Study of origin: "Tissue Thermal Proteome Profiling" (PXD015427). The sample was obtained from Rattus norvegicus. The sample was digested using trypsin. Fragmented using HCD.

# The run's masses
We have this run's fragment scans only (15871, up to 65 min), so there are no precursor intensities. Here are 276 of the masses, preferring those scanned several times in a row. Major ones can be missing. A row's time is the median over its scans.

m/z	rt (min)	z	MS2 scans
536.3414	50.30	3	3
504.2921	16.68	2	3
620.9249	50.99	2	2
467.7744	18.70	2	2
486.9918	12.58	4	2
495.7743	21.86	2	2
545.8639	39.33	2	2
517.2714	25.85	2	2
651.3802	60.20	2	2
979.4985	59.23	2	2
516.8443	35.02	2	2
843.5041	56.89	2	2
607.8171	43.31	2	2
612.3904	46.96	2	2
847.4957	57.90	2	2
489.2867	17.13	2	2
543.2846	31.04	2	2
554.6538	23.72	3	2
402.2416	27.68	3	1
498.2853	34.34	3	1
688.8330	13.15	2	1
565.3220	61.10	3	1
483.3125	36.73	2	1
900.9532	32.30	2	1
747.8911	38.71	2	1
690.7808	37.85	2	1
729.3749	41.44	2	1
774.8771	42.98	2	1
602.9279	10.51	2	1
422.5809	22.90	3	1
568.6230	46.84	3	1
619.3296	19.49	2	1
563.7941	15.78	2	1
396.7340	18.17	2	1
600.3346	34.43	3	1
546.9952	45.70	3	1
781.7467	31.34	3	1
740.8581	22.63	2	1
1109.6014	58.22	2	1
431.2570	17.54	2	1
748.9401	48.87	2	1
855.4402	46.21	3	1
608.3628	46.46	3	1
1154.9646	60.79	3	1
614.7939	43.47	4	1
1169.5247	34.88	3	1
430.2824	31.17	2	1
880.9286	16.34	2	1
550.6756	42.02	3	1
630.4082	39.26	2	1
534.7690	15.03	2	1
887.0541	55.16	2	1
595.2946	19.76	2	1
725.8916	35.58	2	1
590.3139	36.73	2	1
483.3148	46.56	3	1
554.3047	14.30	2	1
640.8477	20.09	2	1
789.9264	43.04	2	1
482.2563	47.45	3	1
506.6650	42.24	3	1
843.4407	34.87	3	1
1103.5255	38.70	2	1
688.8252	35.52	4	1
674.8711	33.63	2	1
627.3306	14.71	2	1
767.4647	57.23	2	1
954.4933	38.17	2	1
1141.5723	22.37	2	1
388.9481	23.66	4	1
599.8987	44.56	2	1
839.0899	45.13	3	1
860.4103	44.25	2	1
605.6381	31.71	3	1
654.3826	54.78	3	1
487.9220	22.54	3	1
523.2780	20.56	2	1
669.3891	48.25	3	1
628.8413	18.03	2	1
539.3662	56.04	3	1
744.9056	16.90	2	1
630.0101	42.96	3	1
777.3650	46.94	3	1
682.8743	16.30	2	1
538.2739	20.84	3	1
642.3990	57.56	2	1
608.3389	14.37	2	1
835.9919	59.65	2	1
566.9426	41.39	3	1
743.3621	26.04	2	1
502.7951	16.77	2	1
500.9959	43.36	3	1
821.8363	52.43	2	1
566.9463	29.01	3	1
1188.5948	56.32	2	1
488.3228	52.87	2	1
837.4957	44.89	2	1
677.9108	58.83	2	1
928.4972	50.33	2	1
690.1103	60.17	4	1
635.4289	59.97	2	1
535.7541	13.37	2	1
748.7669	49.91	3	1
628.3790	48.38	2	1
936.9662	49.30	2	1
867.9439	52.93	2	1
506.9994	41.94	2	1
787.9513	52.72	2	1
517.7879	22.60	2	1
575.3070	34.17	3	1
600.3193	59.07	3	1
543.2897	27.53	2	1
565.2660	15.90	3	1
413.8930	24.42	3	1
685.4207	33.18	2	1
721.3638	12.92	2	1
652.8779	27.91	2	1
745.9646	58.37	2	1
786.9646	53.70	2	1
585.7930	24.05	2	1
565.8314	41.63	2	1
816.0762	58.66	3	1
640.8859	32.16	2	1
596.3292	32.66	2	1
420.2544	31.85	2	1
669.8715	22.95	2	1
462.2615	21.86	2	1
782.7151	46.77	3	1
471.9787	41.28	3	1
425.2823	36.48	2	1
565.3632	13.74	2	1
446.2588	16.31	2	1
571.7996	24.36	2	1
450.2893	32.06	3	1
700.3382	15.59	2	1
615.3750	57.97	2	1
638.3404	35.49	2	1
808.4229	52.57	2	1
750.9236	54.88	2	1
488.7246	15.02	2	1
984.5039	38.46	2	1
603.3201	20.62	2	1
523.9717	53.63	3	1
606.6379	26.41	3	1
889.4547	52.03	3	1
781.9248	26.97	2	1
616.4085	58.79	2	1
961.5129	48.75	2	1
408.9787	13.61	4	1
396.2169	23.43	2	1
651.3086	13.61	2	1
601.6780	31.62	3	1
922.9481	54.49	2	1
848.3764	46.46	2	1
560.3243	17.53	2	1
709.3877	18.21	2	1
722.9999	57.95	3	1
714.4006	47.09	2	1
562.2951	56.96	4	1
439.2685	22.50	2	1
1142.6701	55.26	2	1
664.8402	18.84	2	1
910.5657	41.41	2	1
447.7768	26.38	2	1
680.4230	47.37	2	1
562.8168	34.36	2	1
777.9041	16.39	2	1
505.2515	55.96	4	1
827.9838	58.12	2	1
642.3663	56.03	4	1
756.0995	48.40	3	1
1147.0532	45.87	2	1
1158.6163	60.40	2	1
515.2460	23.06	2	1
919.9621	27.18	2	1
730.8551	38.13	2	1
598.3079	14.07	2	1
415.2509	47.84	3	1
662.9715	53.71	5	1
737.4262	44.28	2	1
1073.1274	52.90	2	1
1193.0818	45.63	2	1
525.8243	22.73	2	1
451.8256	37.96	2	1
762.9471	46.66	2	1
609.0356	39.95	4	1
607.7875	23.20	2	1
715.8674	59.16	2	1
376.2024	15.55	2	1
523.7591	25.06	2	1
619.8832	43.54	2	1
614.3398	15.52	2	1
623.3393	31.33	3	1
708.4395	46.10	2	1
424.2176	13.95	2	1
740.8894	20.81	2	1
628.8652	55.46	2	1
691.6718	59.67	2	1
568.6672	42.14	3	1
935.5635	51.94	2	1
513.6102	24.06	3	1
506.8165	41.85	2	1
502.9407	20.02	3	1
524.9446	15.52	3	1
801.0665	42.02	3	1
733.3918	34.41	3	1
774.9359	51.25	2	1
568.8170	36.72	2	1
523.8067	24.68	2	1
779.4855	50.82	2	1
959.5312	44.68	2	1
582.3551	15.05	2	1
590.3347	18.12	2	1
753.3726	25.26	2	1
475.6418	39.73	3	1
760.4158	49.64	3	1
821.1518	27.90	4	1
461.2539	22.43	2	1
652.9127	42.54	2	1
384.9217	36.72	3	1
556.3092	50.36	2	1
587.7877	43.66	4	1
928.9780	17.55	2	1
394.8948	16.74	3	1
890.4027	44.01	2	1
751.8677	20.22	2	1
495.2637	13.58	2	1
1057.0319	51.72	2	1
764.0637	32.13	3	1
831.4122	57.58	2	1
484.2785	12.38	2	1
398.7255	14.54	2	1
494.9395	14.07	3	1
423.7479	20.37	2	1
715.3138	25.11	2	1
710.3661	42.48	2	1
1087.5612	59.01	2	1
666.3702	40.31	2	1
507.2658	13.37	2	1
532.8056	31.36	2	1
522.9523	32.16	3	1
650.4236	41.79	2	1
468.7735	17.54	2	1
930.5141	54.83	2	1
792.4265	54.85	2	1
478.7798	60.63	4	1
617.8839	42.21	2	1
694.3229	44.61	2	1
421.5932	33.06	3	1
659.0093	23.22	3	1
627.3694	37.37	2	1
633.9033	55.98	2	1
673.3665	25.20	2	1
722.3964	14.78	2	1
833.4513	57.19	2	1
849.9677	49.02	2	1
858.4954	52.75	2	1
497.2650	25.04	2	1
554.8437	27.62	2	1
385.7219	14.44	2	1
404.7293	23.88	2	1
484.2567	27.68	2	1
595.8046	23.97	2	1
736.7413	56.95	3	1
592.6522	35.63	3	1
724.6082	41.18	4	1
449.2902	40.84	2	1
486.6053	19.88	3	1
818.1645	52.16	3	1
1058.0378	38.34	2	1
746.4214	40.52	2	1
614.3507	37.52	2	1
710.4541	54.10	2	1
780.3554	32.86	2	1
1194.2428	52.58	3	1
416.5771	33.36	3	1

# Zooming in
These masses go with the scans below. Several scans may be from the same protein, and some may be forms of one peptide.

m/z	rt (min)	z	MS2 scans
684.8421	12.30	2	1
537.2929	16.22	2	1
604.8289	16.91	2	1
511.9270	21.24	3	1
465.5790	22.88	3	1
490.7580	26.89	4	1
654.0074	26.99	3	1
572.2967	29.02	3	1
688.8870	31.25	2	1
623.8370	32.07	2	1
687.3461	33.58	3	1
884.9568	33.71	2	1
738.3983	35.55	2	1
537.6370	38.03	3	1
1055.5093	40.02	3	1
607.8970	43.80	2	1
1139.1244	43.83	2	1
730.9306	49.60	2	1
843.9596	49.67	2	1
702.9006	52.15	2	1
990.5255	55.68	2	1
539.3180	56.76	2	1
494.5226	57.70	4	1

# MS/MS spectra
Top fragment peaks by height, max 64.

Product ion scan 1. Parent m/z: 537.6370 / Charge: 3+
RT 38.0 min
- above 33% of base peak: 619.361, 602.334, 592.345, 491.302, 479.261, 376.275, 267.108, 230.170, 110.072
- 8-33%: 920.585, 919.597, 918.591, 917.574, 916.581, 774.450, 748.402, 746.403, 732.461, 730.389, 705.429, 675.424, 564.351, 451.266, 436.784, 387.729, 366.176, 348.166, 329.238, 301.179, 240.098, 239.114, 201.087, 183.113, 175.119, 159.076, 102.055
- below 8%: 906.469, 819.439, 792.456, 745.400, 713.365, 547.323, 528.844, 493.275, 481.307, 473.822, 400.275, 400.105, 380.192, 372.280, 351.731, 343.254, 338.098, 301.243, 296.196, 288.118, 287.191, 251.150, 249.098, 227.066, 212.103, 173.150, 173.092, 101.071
Assignments:
y1 +K[TMT6plex] 376.275
y2 +D 491.302
y3 +Q 619.361
y4 +E 748.402
y5 +A 819.439
y6 +S 906.469
b2 +HE 267.108
b3 +V 366.176
b4 +L 479.261
b5 +L 592.345
b6 +I 705.429
b7 +S 792.456
y3-NH3 602.334
y3-H2O 2+ 301.179
y4-H2O 730.389
b2-H2O 249.098
b3-H2O 348.166
b7-H2O 774.450
b7-H2O 2+ 387.729
a2 239.114
a4 451.266
a5 564.351
SA internal 159.076
AE-CO internal 173.092
AE internal 201.087
SAE internal 288.118
Q immonium 101.071
E immonium 102.055
H immonium 110.072
tag ion 230.170
Best hit: HEVLLISAEQDK[TMT6plex]
P(correct): 0.99
Competing matches: none in contention

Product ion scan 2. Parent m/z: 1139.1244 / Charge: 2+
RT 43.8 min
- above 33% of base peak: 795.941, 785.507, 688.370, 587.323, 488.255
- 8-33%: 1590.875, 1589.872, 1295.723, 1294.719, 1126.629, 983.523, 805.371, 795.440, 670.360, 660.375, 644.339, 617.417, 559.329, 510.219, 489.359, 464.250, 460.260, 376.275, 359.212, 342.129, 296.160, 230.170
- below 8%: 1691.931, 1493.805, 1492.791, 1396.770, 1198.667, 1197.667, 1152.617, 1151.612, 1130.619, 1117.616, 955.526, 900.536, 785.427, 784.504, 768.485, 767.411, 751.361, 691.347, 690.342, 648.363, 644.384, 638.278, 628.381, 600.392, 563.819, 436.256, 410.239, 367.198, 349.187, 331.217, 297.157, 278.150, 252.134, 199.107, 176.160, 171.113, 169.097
Assignments:
y1 +K[TMT6plex] 376.275
y2 +L 489.359
y3 +Q 617.417
y5 +PA 785.507
y6 +D 900.536
y8 +PE 1126.629
y8 2+ 563.819
y9 +A 1197.667
y10 +P 1294.719
y13 +PPT 1589.872
y13 2+ 795.440
b1 +[TMT6plex]-E 359.212
b2 +E 488.255
b3 +V 587.323
b4 +T 688.370
b5 +P 785.427
b7 +PT 983.523
b9 +PA 1151.612
y3-NH3 600.392
y5-NH3 768.485
b4-H2O 670.360
b5-H2O 767.411
a1 331.217
a2 460.260
a3 559.329
a4 660.375
a7 955.526
PA internal 169.097
TP-CO internal 171.113
TP internal 199.107
TPP-H2O internal 278.150
TPP internal 296.160
PAQ internal 297.157
PED internal 342.129
PTPA internal 367.198
PAQL internal 410.239
PPTPA internal 464.250
PAPED internal 510.219
PEDPAQ internal 638.278
tag ion 230.170
b9 isotope 1152.617
y9 isotope 1198.667
y10 isotope 1295.723
Best hit: [TMT6plex]-EEVTPPTPAPEDPAQLK[TMT6plex]
P(correct): 0.99
Competing matches: none in contention

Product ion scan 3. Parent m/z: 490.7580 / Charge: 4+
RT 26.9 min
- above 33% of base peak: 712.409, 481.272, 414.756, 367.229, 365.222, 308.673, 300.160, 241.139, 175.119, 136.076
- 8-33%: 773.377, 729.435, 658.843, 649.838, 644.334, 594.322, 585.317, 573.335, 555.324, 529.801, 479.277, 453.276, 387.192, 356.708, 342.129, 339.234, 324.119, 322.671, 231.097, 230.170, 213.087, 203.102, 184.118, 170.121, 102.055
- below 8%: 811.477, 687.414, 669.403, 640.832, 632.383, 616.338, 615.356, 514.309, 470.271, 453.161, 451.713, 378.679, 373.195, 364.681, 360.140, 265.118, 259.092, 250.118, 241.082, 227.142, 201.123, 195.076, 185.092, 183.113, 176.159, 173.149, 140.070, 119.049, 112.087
Assignments:
y1 +R 175.119
y5 632.383
y6 +P 729.435
y6 2+ 365.222
y7 2+ +V 414.756
y8 2+ +E 479.277
y9 2+ +T 529.801
y10 2+ +E 594.322
y11 2+ +E 658.843
b1 +[TMT6plex]-H 367.229
b1 2+ 184.118
b2 +N 481.272
b2 2+ 241.139
b3 +Y 644.334
b3 2+ 322.671
b4 +E 773.377
b4 2+ 387.192
b5 2+ +E 451.713
y4-NH3 514.309
y5-NH3 615.356
y6-NH3 712.409
y6-NH3 2+ 356.708
y7-NH3 811.477
y8-H2O 2+ 470.271
y10-H2O 2+ 585.317
y11-H2O 2+ 649.838
b4-NH3 2+ 378.679
a1 339.234
a2 453.276
a3 616.338
SL-H2O internal 183.113
SL internal 201.123
ET-CO internal 203.102
ET-H2O internal 213.087
ET internal 231.097
EE-H2O internal 241.082
EE internal 259.092
EET-H2O internal 342.129
EET internal 360.140
PTSLR internal 555.324
E immonium 102.055
R-NH3 immonium 112.087
Y immonium 136.076
tag ion 230.170
Best hit: [TMT6plex]-HNYEETEVPTSLRR
P(correct): 0.99
Competing matches: none in contention

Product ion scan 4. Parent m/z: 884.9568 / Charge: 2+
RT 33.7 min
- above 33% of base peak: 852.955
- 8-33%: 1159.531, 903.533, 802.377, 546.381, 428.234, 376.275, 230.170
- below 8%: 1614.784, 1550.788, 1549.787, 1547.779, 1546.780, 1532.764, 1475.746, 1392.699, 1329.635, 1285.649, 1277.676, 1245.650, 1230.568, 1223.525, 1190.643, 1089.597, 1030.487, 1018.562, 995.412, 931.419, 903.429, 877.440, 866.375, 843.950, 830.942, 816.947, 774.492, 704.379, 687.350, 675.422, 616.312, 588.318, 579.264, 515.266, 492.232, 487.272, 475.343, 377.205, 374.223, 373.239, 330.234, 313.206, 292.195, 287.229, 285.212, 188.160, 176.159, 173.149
Assignments:
y1 +K[TMT6plex] 376.275
y2 +V 475.343
y3 +A 546.381
y4 +E 675.422
y5 +V 774.492
y6 +E 903.533
y7 +N[Deamidated] 1018.562
y8 +A 1089.597
y9 +T 1190.643
y10 +S 1277.676
y11 +D 1392.699
b1 +[TMT6plex]-M[Oxidation] 377.205
b2 +D 492.232
b3 +S 579.264
b6 +TAN[Deamidated] 866.375
b7 +E 995.412
b9 +VE 1223.525
b2-CH4SO 428.234
b3-CH4SO 515.266
b4-CH4SO 616.312
b5-CH4SO 687.350
b6-CH4SO 802.377
b7-CH4SO 931.419
b8-CH4SO 1030.487
b9-CH4SO 1159.531
b10-CH4SO 1230.568
b11-CH4SO 1329.635
p-CH4SO 2+ 852.955
tag ion 230.170
Best hit: [TMT6plex]-M[Oxidation]DSTAN[Deamidated]EVEAVK[TMT6plex]
P(correct): 0.99
Competing matches: none in contention

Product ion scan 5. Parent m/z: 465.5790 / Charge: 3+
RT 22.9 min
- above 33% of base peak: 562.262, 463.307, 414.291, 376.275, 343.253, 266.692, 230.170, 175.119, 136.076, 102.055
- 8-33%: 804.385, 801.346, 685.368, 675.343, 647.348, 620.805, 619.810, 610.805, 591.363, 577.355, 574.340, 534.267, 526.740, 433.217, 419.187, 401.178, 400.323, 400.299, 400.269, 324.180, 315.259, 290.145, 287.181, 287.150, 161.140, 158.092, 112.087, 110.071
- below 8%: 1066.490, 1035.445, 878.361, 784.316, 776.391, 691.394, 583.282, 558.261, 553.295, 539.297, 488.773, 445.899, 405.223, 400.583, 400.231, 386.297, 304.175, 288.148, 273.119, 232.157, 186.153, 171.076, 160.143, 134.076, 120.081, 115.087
Assignments:
y1 +R 175.119
y2 +D 290.145
y3 +E 419.187
y4 2+ +R 288.148
y8 2+ 526.740
b1 +[TMT6plex]-L 343.253
b2 +A 414.291
b3 +Y 577.355
b4 +N 691.394
b6 2+ +ER 488.773
b7 2+ +E 553.295
b8 2+ +D 610.805
y1-NH3 158.092
y2-NH3 273.119
y3-H2O 401.178
y4-NH3 558.261
y6-NH3 801.346
y8-NH3 1035.445
a1 315.259
a2 386.297
E immonium 102.055
R-NH3 immonium 112.087
Y immonium 136.076
tag ion 230.170
Best hit: [TMT6plex]-LAYNEREDR
P(correct): 0.99
Competing matches: none in contention

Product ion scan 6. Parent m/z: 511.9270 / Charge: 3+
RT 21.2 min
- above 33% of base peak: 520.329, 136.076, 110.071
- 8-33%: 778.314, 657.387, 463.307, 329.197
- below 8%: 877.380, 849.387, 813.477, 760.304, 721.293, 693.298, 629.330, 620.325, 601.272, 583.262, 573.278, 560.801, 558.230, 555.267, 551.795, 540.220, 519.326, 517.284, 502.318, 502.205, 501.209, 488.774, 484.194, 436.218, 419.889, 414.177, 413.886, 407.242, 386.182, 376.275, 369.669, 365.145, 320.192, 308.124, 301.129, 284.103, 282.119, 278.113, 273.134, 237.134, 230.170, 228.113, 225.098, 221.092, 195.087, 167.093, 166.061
Assignments:
y1 +K[TMT6plex] 376.275
y2 +S 463.307
y3 +G 520.329
y4 +H 657.387
y4 2+ 329.197
y6 +GV 813.477
y6 2+ 407.242
y7 2+ +Y 488.774
y8 2+ +G 517.284
y9 2+ +S 560.801
y10 2+ +H 629.330
y10 3+ 419.889
b3 +[Acetyl]-AYH 414.177
b4 +S 501.209
b5 +G 558.230
b6 +Y 721.293
b7 +G 778.314
b8 +V 877.380
y3-H2O 502.318
y4-H2O 2+ 320.192
y9-H2O 2+ 551.795
y10-H2O 2+ 620.325
b5-H2O 540.220
b7-H2O 760.304
a3 386.182
a6 693.298
a8 849.387
HG-CO internal 167.093
HG internal 195.087
GY internal 221.092
HS internal 225.098
VH internal 237.134
YH-CO internal 273.134
GYG internal 278.113
HSG internal 282.119
YH internal 301.129
SGY internal 308.124
SGYG internal 365.145
H immonium 110.071
Y immonium 136.076
tag ion 230.170
Best hit: [Acetyl]-AYHSGYGVHGSK[TMT6plex]
P(correct): 0.99
Competing matches: none in contention

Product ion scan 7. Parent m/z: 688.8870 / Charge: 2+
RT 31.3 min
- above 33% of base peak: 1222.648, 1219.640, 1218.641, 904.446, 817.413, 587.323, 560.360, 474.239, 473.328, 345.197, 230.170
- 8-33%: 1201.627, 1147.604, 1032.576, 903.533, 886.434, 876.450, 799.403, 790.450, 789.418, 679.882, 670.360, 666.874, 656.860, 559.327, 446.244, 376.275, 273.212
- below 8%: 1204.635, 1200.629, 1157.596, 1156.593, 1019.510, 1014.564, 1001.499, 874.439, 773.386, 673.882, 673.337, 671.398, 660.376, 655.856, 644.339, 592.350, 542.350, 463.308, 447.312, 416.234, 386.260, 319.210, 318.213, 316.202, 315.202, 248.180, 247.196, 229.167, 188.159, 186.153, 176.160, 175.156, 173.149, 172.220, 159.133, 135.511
Assignments:
y1 +K[TMT6plex] 376.275
y2 +P 473.328
y3 +S 560.360
y5 +TE 790.450
y6 +L 903.533
y7 +E 1032.576
b1 +[TMT6plex]-D 345.197
b2 +E 474.239
b3 +L 587.323
b5 +TE 817.413
b6 +S 904.446
b7 +P 1001.499
y3-H2O 542.350
y4-H2O 671.398
y7-H2O 1014.564
b4-H2O 670.360
b5-H2O 799.403
b6-H2O 886.434
a2 446.244
a3 559.327
a5 789.418
a6 876.450
p-H2O 2+ 679.882
tag ion 230.170
Best hit: [TMT6plex]-DELTESPK[TMT6plex]
P(correct): 0.99
Competing matches: none in contention

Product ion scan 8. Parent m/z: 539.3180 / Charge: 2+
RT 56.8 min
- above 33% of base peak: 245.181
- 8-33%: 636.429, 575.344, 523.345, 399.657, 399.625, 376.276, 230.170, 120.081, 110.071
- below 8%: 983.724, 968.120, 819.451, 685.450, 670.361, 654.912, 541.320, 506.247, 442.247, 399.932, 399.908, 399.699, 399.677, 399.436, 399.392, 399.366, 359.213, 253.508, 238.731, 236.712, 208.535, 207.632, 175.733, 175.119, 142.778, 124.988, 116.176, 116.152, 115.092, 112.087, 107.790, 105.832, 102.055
Assignments: no ion series assigned
Best hit: no reliable match

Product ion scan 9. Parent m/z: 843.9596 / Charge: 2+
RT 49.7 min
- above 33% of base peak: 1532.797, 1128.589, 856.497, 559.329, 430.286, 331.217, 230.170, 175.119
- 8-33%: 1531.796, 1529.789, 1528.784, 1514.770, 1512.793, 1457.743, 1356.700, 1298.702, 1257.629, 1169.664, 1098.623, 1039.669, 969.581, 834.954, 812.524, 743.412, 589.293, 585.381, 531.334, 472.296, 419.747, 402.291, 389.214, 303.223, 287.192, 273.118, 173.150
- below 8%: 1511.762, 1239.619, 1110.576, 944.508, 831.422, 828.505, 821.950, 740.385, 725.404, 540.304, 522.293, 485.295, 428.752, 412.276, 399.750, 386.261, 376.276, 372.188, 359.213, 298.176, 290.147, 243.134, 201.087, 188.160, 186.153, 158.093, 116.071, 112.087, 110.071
Assignments:
y1 +R 175.119
y2 +D 290.147
y3 +V 389.214
y5 +AE 589.293
y7 +LE 831.422
y8 +L 944.508
y10 +PS 1128.589
y11 +E 1257.629
y12 +V 1356.700
b1 +[TMT6plex]-T 331.217
b2 +V 430.286
b3 +E 559.329
b5 +PS 743.412
b6 +L 856.497
b7 +L 969.581
b8 +E 1098.623
b9 +A 1169.664
b10 +E 1298.702
b12 +VD 1512.793
y1-NH3 158.093
y2-NH3 273.118
y3-NH3 372.188
y10-H2O 1110.576
y11-H2O 1239.619
b2-H2O 412.276
b5-H2O 725.404
a1 303.223
a2 402.291
a3 531.334
a6 828.505
p-H2O 2+ 834.954
EA internal 201.087
LE internal 243.134
PSL internal 298.176
PSLLE internal 540.304
R-NH3 immonium 112.087
tag ion 230.170
Best hit: [TMT6plex]-TVEPSLLEAEVDR
P(correct): 0.99
Competing matches: none in contention

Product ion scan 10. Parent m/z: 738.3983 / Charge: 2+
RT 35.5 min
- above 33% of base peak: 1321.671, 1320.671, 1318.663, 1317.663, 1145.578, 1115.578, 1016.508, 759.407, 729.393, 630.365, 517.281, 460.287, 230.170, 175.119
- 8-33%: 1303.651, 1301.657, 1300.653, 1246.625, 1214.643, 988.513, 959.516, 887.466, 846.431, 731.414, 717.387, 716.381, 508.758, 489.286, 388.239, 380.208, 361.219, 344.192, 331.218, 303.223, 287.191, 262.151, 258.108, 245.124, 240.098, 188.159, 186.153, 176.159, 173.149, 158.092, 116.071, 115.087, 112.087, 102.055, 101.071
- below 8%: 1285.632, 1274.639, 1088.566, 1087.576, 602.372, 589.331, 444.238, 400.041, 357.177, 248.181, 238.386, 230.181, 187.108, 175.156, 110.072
Assignments:
y1 +R 175.119
y2 +S 262.151
y3 +V 361.219
y4 +V 460.287
y5 +E 589.331
y6 +Q 717.387
y7 +E 846.431
y8 +L 959.516
y9 +E 1088.566
y10 +G 1145.578
b1 +[TMT6plex]-T 331.218
b2 +G 388.239
b3 +E 517.281
b4 +L 630.365
b5 +E 759.407
b6 +Q 887.466
b7 +E 1016.508
b8 +V 1115.578
b9 +V 1214.643
y1-NH3 158.092
y2-NH3 245.124
y3-NH3 344.192
a1 303.223
a3 489.286
a4 602.372
a5 731.414
a7 988.513
a8 1087.576
p-H2O 2+ 729.393
VS internal 187.108
EQ-H2O internal 240.098
EQ internal 258.108
QEV internal 357.177
Q immonium 101.071
E immonium 102.055
R-NH3 immonium 112.087
tag ion 230.170
Best hit: [TMT6plex]-TGELEQEVVSR
P(correct): 0.99
Competing matches: none in contention

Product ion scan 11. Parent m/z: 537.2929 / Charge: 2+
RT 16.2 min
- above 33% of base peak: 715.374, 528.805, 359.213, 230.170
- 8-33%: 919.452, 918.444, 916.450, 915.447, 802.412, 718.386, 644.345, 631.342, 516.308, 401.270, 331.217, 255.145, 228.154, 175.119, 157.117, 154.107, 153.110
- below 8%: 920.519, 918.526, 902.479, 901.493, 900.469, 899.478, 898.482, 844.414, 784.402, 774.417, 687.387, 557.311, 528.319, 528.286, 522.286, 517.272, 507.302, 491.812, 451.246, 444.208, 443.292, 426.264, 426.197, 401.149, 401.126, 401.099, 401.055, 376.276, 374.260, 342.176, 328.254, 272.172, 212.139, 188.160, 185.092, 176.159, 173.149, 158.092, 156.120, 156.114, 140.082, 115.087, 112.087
Assignments:
y1 +R 175.119
y2 +P 272.172
y5 +SAS 517.272
b1 +[TMT6plex]-E 359.213
b3 +PT 557.311
b4 +S 644.345
b6 +AS 802.412
y1-NH3 158.092
y2-NH3 255.145
y3-NH3 342.176
b6-H2O 784.402
a1 331.217
a6 774.417
p-H2O 2+ 528.286
PTSAS internal 444.208
R-NH3 immonium 112.087
tag ion 230.170
Best hit: [TMT6plex]-EPTSASPR
P(correct): 0.99
Competing matches: none in contention

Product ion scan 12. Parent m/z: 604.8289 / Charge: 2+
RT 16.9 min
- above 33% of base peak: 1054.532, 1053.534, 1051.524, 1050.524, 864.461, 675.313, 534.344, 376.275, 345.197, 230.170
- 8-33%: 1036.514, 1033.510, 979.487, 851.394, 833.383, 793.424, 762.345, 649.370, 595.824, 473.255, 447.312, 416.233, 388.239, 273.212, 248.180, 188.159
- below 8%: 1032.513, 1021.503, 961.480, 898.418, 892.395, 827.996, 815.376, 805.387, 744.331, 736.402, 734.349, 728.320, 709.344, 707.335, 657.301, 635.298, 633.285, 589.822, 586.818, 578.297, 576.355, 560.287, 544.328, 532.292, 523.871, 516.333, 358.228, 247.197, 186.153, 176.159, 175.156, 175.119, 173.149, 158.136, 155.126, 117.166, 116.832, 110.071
Assignments:
y1 +K[TMT6plex] 376.275
y2 +A 447.312
y3 +S 534.344
y4 +D 649.370
y5 +S 736.402
y6 +G 793.424
y7 +A 864.461
b1 +[TMT6plex]-D 345.197
b2 +A 416.233
b3 +G 473.255
b4 +S 560.287
b5 +D 675.313
b6 +S 762.345
b7 +A 833.383
y3-H2O 516.333
b5-H2O 657.301
b6-H2O 744.331
b7-H2O 815.376
a2 388.239
a4 532.292
a6 734.349
a7 805.387
p-H2O 2+ 595.824
tag ion 230.170
Best hit: [TMT6plex]-DAGSDSAK[TMT6plex]
P(correct): 0.99
Competing matches: none in contention

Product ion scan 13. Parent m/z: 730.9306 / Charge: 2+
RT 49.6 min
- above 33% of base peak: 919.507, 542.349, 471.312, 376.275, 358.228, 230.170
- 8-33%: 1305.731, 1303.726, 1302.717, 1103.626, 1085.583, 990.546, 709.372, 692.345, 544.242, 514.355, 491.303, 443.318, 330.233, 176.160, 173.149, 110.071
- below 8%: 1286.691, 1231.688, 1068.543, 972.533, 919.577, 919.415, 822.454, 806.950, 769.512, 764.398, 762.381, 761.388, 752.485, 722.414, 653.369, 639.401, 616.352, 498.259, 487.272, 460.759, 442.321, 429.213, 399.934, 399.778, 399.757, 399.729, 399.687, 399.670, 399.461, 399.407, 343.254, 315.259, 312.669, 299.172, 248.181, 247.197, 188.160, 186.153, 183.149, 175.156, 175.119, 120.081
Assignments:
y1 +K[TMT6plex] 376.275
y2 +D 491.303
y3 +W[Dioxidation] 709.372
y4 +I 822.454
y5 +P 919.507
y6 +A 990.546
y7 +L 1103.626
b1 +[TMT6plex]-Q 358.228
b2 +L 471.312
b3 +A 542.349
b4 +P 639.401
b5 +I 752.485
b7 +W[Dioxidation]D 1085.583
y3-NH3 692.345
y6-H2O 972.533
a1 330.233
a2 443.318
a3 514.355
p-NH3 2+ 722.414
PIW[Dioxidation] internal 429.213
PIW[Dioxidation]D internal 544.242
tag ion 230.170
Best hit: [TMT6plex]-QLAPIW[Dioxidation]DK[TMT6plex]
P(correct): 0.90
Competing matches: none in contention

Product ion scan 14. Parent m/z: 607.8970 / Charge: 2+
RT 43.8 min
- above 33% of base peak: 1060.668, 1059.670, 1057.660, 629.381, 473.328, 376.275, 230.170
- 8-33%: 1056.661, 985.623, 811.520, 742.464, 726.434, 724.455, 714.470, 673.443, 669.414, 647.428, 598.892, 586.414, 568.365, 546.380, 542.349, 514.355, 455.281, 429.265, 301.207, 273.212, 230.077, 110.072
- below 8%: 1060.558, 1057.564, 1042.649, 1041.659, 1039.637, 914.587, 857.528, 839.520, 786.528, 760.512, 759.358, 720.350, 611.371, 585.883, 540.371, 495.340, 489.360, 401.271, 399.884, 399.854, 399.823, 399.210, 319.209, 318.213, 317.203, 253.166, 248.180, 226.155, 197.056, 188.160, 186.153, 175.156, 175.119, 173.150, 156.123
Assignments:
y1 +K[TMT6plex] 376.275
y2 +P 473.328
y3 +L 586.414
y4 +S 673.443
y5 +L 786.528
y6 +Q 914.587
b1 +[TMT6plex]-A 301.207
b2 +Q 429.265
b3 +L 542.349
b4 +S 629.381
b5 +L 742.464
b6 +P 839.520
b4-H2O 611.371
b5-H2O 724.455
a1 273.212
a2 401.271
a3 514.355
a5 714.470
a6 811.520
p-H2O 2+ 598.892
tag ion 230.170
Best hit: [TMT6plex]-AQLSLPK[TMT6plex]
P(correct): 0.99
Competing matches: none in contention

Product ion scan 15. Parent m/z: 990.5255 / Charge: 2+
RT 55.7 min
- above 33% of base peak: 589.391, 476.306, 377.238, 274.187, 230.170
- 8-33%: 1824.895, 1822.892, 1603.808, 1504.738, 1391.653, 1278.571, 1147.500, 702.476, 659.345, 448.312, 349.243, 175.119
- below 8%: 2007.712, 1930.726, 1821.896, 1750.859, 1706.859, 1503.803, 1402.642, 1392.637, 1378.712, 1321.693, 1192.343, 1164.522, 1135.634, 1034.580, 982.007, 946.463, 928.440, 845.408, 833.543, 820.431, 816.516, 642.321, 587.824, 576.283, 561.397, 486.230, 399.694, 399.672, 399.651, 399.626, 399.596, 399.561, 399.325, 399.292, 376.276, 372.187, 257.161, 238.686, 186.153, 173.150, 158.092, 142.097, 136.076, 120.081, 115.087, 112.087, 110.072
Assignments:
y1 +R 175.119
y2 +V 274.187
y6 659.345
y8 +GE 845.408
y9 +T 946.463
y10 +W[Dioxidation] 1164.522
y11 +N 1278.571
y12 +I 1391.653
y13 +L 1504.738
y14 +V 1603.808
b1 +[TMT6plex]-F 377.238
b2 +V 476.306
b3 +L 589.391
b4 +I 702.476
b5 +N 816.516
b6 +W[Dioxidation] 1034.580
b7 +T 1135.634
b9 +GE 1321.693
b10 +G 1378.712
b13 +VND 1706.859
y1-NH3 158.092
y2-NH3 257.161
y3-NH3 372.187
y4-NH3 486.230
y6-NH3 642.321
y9-H2O 928.440
y10-NH3 1147.500
a1 349.243
a2 448.312
a3 561.397
p-NH3 2+ 982.007
R-NH3 immonium 112.087
F immonium 120.081
tag ion 230.170
Best hit: [TMT6plex]-FVLINW[Dioxidation]TGEGVNDVR
P(correct): 0.90
Competing matches: none in contention

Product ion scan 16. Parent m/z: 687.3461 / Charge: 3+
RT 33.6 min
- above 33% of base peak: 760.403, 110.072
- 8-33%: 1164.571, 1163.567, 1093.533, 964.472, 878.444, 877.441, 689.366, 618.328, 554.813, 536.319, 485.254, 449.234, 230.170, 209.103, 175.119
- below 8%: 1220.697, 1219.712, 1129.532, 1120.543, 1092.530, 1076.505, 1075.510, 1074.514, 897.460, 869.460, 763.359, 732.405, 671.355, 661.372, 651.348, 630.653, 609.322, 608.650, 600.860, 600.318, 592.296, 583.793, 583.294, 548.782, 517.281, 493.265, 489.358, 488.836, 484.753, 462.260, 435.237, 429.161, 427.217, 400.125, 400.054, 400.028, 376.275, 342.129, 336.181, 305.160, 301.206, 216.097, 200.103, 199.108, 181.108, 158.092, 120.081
Assignments:
y1 +R 175.119
y4 +LTF 536.319
y5 +D 651.348
y7 +PE 877.441
y8 +S 964.472
y9 +Q 1092.530
y10 +A 1163.567
b1 +[TMT6plex]-A 301.206
b3 +SE 517.281
b4 +T 618.328
b5 +A 689.366
b6 +A 760.403
b7 +H 897.460
b7 2+ 449.234
b8 2+ +A 484.753
b9 2+ +Q 548.782
b10 2+ +S 592.296
y1-NH3 158.092
y2-NH3 305.160
y6-NH3 763.359
y9-H2O 1074.514
y9-NH3 1075.510
b4-H2O 600.318
b5-H2O 671.355
b10-H2O 2+ 583.294
a5 661.372
a6 732.405
a7 869.460
AH-CO internal 181.108
AQ internal 200.103
AH internal 209.103
QS internal 216.097
PED internal 342.129
SPED internal 429.161
H immonium 110.072
F immonium 120.081
tag ion 230.170
y9-NH3 isotope 1076.505
y9 isotope 1093.533
Best hit: [TMT6plex]-ASETAAHAQSPEDLTFR
P(correct): 0.99
Competing matches: none in contention

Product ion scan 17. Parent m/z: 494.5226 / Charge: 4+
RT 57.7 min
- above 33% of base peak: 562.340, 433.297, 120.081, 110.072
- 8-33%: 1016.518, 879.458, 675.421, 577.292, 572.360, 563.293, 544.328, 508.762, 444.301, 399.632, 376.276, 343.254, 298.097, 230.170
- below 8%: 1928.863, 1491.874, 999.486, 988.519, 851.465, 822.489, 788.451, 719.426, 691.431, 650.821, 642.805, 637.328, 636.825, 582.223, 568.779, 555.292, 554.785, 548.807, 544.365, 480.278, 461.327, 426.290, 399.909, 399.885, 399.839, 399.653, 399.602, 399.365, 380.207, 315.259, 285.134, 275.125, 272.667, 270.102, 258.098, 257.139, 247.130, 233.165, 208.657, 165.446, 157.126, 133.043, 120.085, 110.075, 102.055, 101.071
Assignments:
y1 +K[TMT6plex] 376.276
y2 +G 433.297
y3 +E 562.340
y4 +L 675.421
y5 +F 822.489
y6 2+ +H 480.278
y7 2+ +H 548.807
b1 +[TMT6plex]-I 343.254
b2 +T 444.301
b3 +Q 572.360
b4 +F 719.426
b5 +C[Carbamidomethyl] 879.458
b6 +H 1016.518
b6 2+ 508.762
b7 2+ +H 577.292
b8 2+ +F 650.821
y3-H2O 544.328
y3-H2O 2+ 272.667
b2-H2O 426.290
b6-NH3 999.486
b7-NH3 2+ 568.779
a1 315.259
a3 544.365
a4 691.431
a5 851.465
a6 988.519
HH-CO internal 247.130
HF-CO internal 257.139
C[Carbamidomethyl]H-CO internal 270.102
HH internal 275.125
HF internal 285.134
C[Carbamidomethyl]H internal 298.097
FC[Carbamidomethyl]HH internal 582.223
Q immonium 101.071
E immonium 102.055
H immonium 110.072
F immonium 120.081
C(cam) immonium 133.043
tag ion 230.170
Best hit: [TMT6plex]-ITQFC[Carbamidomethyl]HHFLEGK[TMT6plex]
P(correct): 0.99
Competing matches: none in contention

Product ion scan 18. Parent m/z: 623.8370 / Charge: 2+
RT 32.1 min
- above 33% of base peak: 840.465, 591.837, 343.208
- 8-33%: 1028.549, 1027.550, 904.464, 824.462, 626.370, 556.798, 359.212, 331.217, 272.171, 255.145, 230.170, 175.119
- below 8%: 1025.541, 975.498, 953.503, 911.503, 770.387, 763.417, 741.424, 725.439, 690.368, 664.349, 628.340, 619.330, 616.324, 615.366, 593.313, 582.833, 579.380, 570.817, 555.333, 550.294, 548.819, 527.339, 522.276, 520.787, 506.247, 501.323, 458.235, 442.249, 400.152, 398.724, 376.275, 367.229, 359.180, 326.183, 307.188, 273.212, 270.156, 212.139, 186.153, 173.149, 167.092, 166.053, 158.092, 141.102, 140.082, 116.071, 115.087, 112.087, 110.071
Assignments:
y1 +R 175.119
y2 +P 272.171
y3 +A 343.208
y4 +D 458.235
y6 +AV 628.340
y7 +L 741.424
b1 +[TMT6plex]-E 359.212
b2 +M[Oxidation] 506.247
b3 +L 619.330
b4 +A 690.368
b6 +VD 904.464
b7 +A 975.498
y1-NH3 158.092
y2-NH3 255.145
y3-NH3 326.183
y8-CH4SO 824.462
b2-CH4SO 442.249
b3-CH4SO 555.333
b4-CH4SO 626.370
b5-CH4SO 725.439
b6-CH4SO 840.465
b7-CH4SO 911.503
a1 331.217
p-CH4SO 2+ 591.837
R-NH3 immonium 112.087
tag ion 230.170
Best hit: [TMT6plex]-EM[Oxidation]LAVDAPR
P(correct): 0.99
Competing matches: none in contention

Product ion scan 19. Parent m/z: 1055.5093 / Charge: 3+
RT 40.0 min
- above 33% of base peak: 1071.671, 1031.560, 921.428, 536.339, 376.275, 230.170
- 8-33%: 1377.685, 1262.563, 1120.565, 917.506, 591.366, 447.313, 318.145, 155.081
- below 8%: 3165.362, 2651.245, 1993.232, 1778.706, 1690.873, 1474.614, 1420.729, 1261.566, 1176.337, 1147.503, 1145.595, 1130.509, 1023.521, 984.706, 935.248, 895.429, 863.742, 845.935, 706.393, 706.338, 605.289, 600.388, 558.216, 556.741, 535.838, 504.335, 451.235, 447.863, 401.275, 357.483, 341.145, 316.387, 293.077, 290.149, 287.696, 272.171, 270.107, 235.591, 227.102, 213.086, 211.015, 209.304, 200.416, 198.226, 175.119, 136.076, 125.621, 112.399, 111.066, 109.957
Assignments:
y1 +K[TMT6plex] 376.275
y2 +Q 504.335
y3 +S 591.366
y4 +D 706.393
y7 +PDL 1031.560
y8 +N 1145.595
b4 605.289
b5 +T 706.338
b7 +TN 921.428
b10 +PEN 1261.566
DPG internal 270.107
PGY internal 318.145
NPE internal 341.145
Y immonium 136.076
tag ion 230.170
b10 isotope 1262.563
Best hit: [TMT6plex]-AGSC[Carbamidomethyl]TTNPENPDPGYLNNPDLDSQK[TMT6plex] at M+2
P(correct): 0.80
Competing matches: [TMT6plex]-AGSC[Carbamidomethyl]TTNPEN[Deamidated]PDPGYLNNPDLDSQK[TMT6plex] at M+1, 0.05
A deamidated peptide is hard to tell from a heavier isotope of the unmodified one.

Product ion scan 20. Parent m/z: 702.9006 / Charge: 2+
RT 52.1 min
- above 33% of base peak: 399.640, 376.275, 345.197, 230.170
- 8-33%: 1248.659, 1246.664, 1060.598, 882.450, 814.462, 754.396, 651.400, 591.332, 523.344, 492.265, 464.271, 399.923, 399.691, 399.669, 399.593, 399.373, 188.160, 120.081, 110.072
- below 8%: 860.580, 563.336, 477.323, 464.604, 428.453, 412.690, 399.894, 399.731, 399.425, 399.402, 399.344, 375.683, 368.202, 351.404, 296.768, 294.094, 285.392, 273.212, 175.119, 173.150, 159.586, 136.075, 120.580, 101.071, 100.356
Assignments:
y1 +K[TMT6plex] 376.275
y2 +F 523.344
y3 +Q 651.400
y4 +Y 814.462
y6 +FV 1060.598
b1 +[TMT6plex]-D 345.197
b2 +F 492.265
b3 +V 591.332
b4 +Y 754.396
b5 +Q 882.450
a2 464.271
a3 563.336
Q immonium 101.071
F immonium 120.081
Y immonium 136.075
tag ion 230.170
Best hit: [TMT6plex]-DFVYQFK[TMT6plex]
P(correct): 0.99
Competing matches: none in contention

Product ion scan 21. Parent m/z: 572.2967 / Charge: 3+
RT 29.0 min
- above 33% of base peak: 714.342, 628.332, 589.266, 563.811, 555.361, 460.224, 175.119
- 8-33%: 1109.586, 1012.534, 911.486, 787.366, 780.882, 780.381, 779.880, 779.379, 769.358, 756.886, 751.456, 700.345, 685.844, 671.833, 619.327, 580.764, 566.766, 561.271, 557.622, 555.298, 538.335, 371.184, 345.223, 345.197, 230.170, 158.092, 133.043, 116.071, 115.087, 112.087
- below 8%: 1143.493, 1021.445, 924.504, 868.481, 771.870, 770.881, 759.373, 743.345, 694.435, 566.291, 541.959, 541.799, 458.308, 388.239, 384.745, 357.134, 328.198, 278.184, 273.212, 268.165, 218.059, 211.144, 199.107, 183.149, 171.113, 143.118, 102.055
Assignments:
y1 +R 175.119
y3 +GI 345.223
y4 +L 458.308
y5 +P 555.361
y5 2+ 278.184
y7 2+ +GR 384.745
y10 2+ +PTC[Carbamidomethyl] 563.811
y11 2+ +E 628.332
b1 +[TMT6plex]-D 345.197
b2 +D 460.224
b3 +E 589.266
b5 +PT 787.366
b8 2+ +C[Carbamidomethyl]GR 580.764
b11 2+ +PLG 714.342
b12 2+ +I 770.881
y1-NH3 158.092
y3-NH3 328.198
y5-NH3 538.335
y6-NH3 694.435
y7-NH3 751.456
y8-NH3 911.486
y9-NH3 1012.534
y10-NH3 1109.586
y10-NH3 2+ 555.298
y11-H2O 2+ 619.327
b5-H2O 769.358
b8-NH3 1143.493
a3 561.271
a5 759.373
p-H2O 3+ 566.291
LG-CO internal 143.118
LG internal 171.113
PL-CO internal 183.149
PT internal 199.107
PL internal 211.144
C[Carbamidomethyl]G internal 218.059
PLG internal 268.165
E immonium 102.055
R-NH3 immonium 112.087
C(cam) immonium 133.043
tag ion 230.170
Best hit: [TMT6plex]-DDEPTC[Carbamidomethyl]GRPLGIR
P(correct): 0.99
Competing matches: none in contention

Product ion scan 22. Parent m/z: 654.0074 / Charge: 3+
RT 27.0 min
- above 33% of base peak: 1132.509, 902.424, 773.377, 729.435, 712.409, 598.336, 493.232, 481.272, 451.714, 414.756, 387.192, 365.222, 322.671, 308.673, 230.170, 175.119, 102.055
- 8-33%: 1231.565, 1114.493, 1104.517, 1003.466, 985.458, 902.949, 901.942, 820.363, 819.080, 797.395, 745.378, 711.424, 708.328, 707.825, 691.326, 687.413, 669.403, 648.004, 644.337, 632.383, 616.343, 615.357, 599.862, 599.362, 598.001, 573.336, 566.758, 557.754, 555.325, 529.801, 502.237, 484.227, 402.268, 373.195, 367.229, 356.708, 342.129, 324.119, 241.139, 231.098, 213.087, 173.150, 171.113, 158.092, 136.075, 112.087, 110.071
The same neutral mass as scan 3, at another charge and at about the same time. Shared peaks include scan 3's b4 2+, b5 2+, y1, y5, y6, y6 2+, y7 2+ and y9 2+.
Assignments:
y1 +R 175.119
y5 632.383
y6 +P 729.435
y6 2+ 365.222
y7 2+ +V 414.756
y9 2+ +TE 529.801
y13 2+ 797.395
b1 +[TMT6plex]-H 367.229
b2 +N 481.272
b2 2+ 241.139
b3 +Y 644.337
b3 2+ 322.671
b4 +E 773.377
b4 2+ 387.192
b5 +E 902.424
b5 2+ 451.714
b6 +T 1003.466
b6 2+ 502.237
b7 +E 1132.509
b7 2+ 566.758
y1-NH3 158.092
y5-NH3 615.357
y6-H2O 711.424
y6-NH3 712.409
y6-NH3 2+ 356.708
b6-H2O 985.458
b6-H2O 2+ 493.232
b7-H2O 1114.493
b7-H2O 2+ 557.754
a3 616.343
a4 745.378
a7 1104.517
p-H2O 3+ 648.004
ET-H2O internal 213.087
ET internal 231.098
PTSLR internal 555.325
E immonium 102.055
H immonium 110.071
R-NH3 immonium 112.087
Y immonium 136.075
tag ion 230.170
Best hit: [TMT6plex]-HNYEETEVPTSLRR
P(correct): 0.99
Competing matches: none in contention

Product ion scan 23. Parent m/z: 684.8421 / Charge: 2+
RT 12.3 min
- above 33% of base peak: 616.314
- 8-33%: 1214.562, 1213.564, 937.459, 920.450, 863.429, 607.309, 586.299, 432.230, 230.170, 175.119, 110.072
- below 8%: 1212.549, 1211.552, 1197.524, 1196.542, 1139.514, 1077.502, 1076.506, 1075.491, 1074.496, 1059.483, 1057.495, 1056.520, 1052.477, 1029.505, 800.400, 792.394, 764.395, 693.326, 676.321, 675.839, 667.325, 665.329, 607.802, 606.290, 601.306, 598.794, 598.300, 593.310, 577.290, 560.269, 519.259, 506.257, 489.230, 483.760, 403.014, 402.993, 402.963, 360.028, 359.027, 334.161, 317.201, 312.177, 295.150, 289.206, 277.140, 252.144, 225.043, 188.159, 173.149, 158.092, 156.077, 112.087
Assignments:
y1 +H 156.077
y2 +R 312.177
y4 +GH 506.257
y5 +A 577.290
y9 937.459
y10 +D 1052.477
b1 +[TMT6plex]-S 317.201
b2 +D 432.230
b3 +S 519.259
b4 +S 606.290
b5 +S 693.326
b6 +V 792.394
b7 +A 863.429
b8 +G 920.450
b9 +H 1057.495
b10 2+ +R 607.309
y2-NH3 295.150
y4-NH3 489.230
y5-NH3 560.269
b10-H2O 2+ 598.300
b10-NH3 2+ 598.794
a1 289.206
a5 665.329
a6 764.395
p-H2O 2+ 675.839
p-NH3 2+ 676.321
H immonium 110.072
R-NH3 immonium 112.087
tag ion 230.170
Best hit: [TMT6plex]-SDSSSVAGHRH
P(correct): 0.99
Competing matches: none in contention

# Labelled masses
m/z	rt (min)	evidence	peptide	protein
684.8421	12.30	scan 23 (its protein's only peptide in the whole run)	[TMT6plex]-SDSSSVAGHRH	Man1c1 (rests on one peptide)
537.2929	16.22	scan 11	[TMT6plex]-EPTSASPR	Patj
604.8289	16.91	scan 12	[TMT6plex]-DAGSDSAK[TMT6plex]	P4hb
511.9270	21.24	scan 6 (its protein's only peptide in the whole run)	[Acetyl]-AYHSGYGVHGSK[TMT6plex]	Yif1a (rests on one peptide)
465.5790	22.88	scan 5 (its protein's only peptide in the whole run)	[TMT6plex]-LAYNEREDR	Camkk1 (rests on one peptide)
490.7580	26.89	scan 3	[TMT6plex]-HNYEETEVPTSLRR	RT1-Bb
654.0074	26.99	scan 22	[TMT6plex]-HNYEETEVPTSLRR	RT1-Bb
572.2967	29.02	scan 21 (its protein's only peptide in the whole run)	[TMT6plex]-DDEPTC[Carbamidomethyl]GRPLGIR	Apmap (rests on one peptide)
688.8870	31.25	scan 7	[TMT6plex]-DELTESPK[TMT6plex]	Serbp1
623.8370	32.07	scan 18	[TMT6plex]-EM[Oxidation]LAVDAPR	Ide
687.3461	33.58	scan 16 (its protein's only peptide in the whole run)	[TMT6plex]-ASETAAHAQSPEDLTFR	Thumpd2 (rests on one peptide)
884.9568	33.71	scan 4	[TMT6plex]-M[Oxidation]DSTAN[Deamidated]EVEAVK[TMT6plex]	P4hb
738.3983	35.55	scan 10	[TMT6plex]-TGELEQEVVSR	Dbnl
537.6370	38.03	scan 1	HEVLLISAEQDK[TMT6plex]	Hdlbp
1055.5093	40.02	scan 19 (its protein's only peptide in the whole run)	[TMT6plex]-AGSC[Carbamidomethyl]TTNPENPDPGYLNNPDLDSQK[TMT6plex] at M+2 (uncertain)	Art3 (rests on one peptide)
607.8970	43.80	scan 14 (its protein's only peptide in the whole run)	[TMT6plex]-AQLSLPK[TMT6plex]	Art3 (rests on one peptide)
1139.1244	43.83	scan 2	[TMT6plex]-EEVTPPTPAPEDPAQLK[TMT6plex]	Mtdh
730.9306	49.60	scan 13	[TMT6plex]-QLAPIW[Dioxidation]DK[TMT6plex]	P4hb
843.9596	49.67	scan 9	[TMT6plex]-TVEPSLLEAEVDR	Patj
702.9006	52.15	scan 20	[TMT6plex]-DFVYQFK[TMT6plex]	RT1-Bb (or a close relative)
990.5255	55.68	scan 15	[TMT6plex]-FVLINW[Dioxidation]TGEGVNDVR	Dbnl
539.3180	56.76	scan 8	not assigned	-
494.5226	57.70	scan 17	[TMT6plex]-ITQFC[Carbamidomethyl]HHFLEGK[TMT6plex]	P4hb

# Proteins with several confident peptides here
- Scans 3, 20 and 22: 2 peptides of MHC class II antigen (RT1-Bb, Q5UT96). These scans cover residues 33-39 and 108-121 of its 265 residues. 1 of the peptides could also come from a close relative.
- Scans 4, 12, 13 and 17: 4 peptides of Protein disulfide-isomerase (P4hb, P04785). These scans cover residues 165-172, 341-352, 404-411 and 427-438 of its 509 residues.
- Scans 9 and 11: 2 peptides of InaD-like protein (Patj, F1MAD2). These scans cover residues 653-665 and 899-906 of its 1836 residues.
- Scans 10 and 15: 2 peptides of Drebrin-like protein (Dbnl, Q9JHL4). These scans cover residues 79-93 and 240-250 of its 436 residues.
- Scans 14 and 19: 2 peptides of NAD(P)(+)--arginine ADP-ribosyltransferase (Art3, A0A8I6A9H4). These scans cover residues 141-147 and 322-346 of its 433 residues.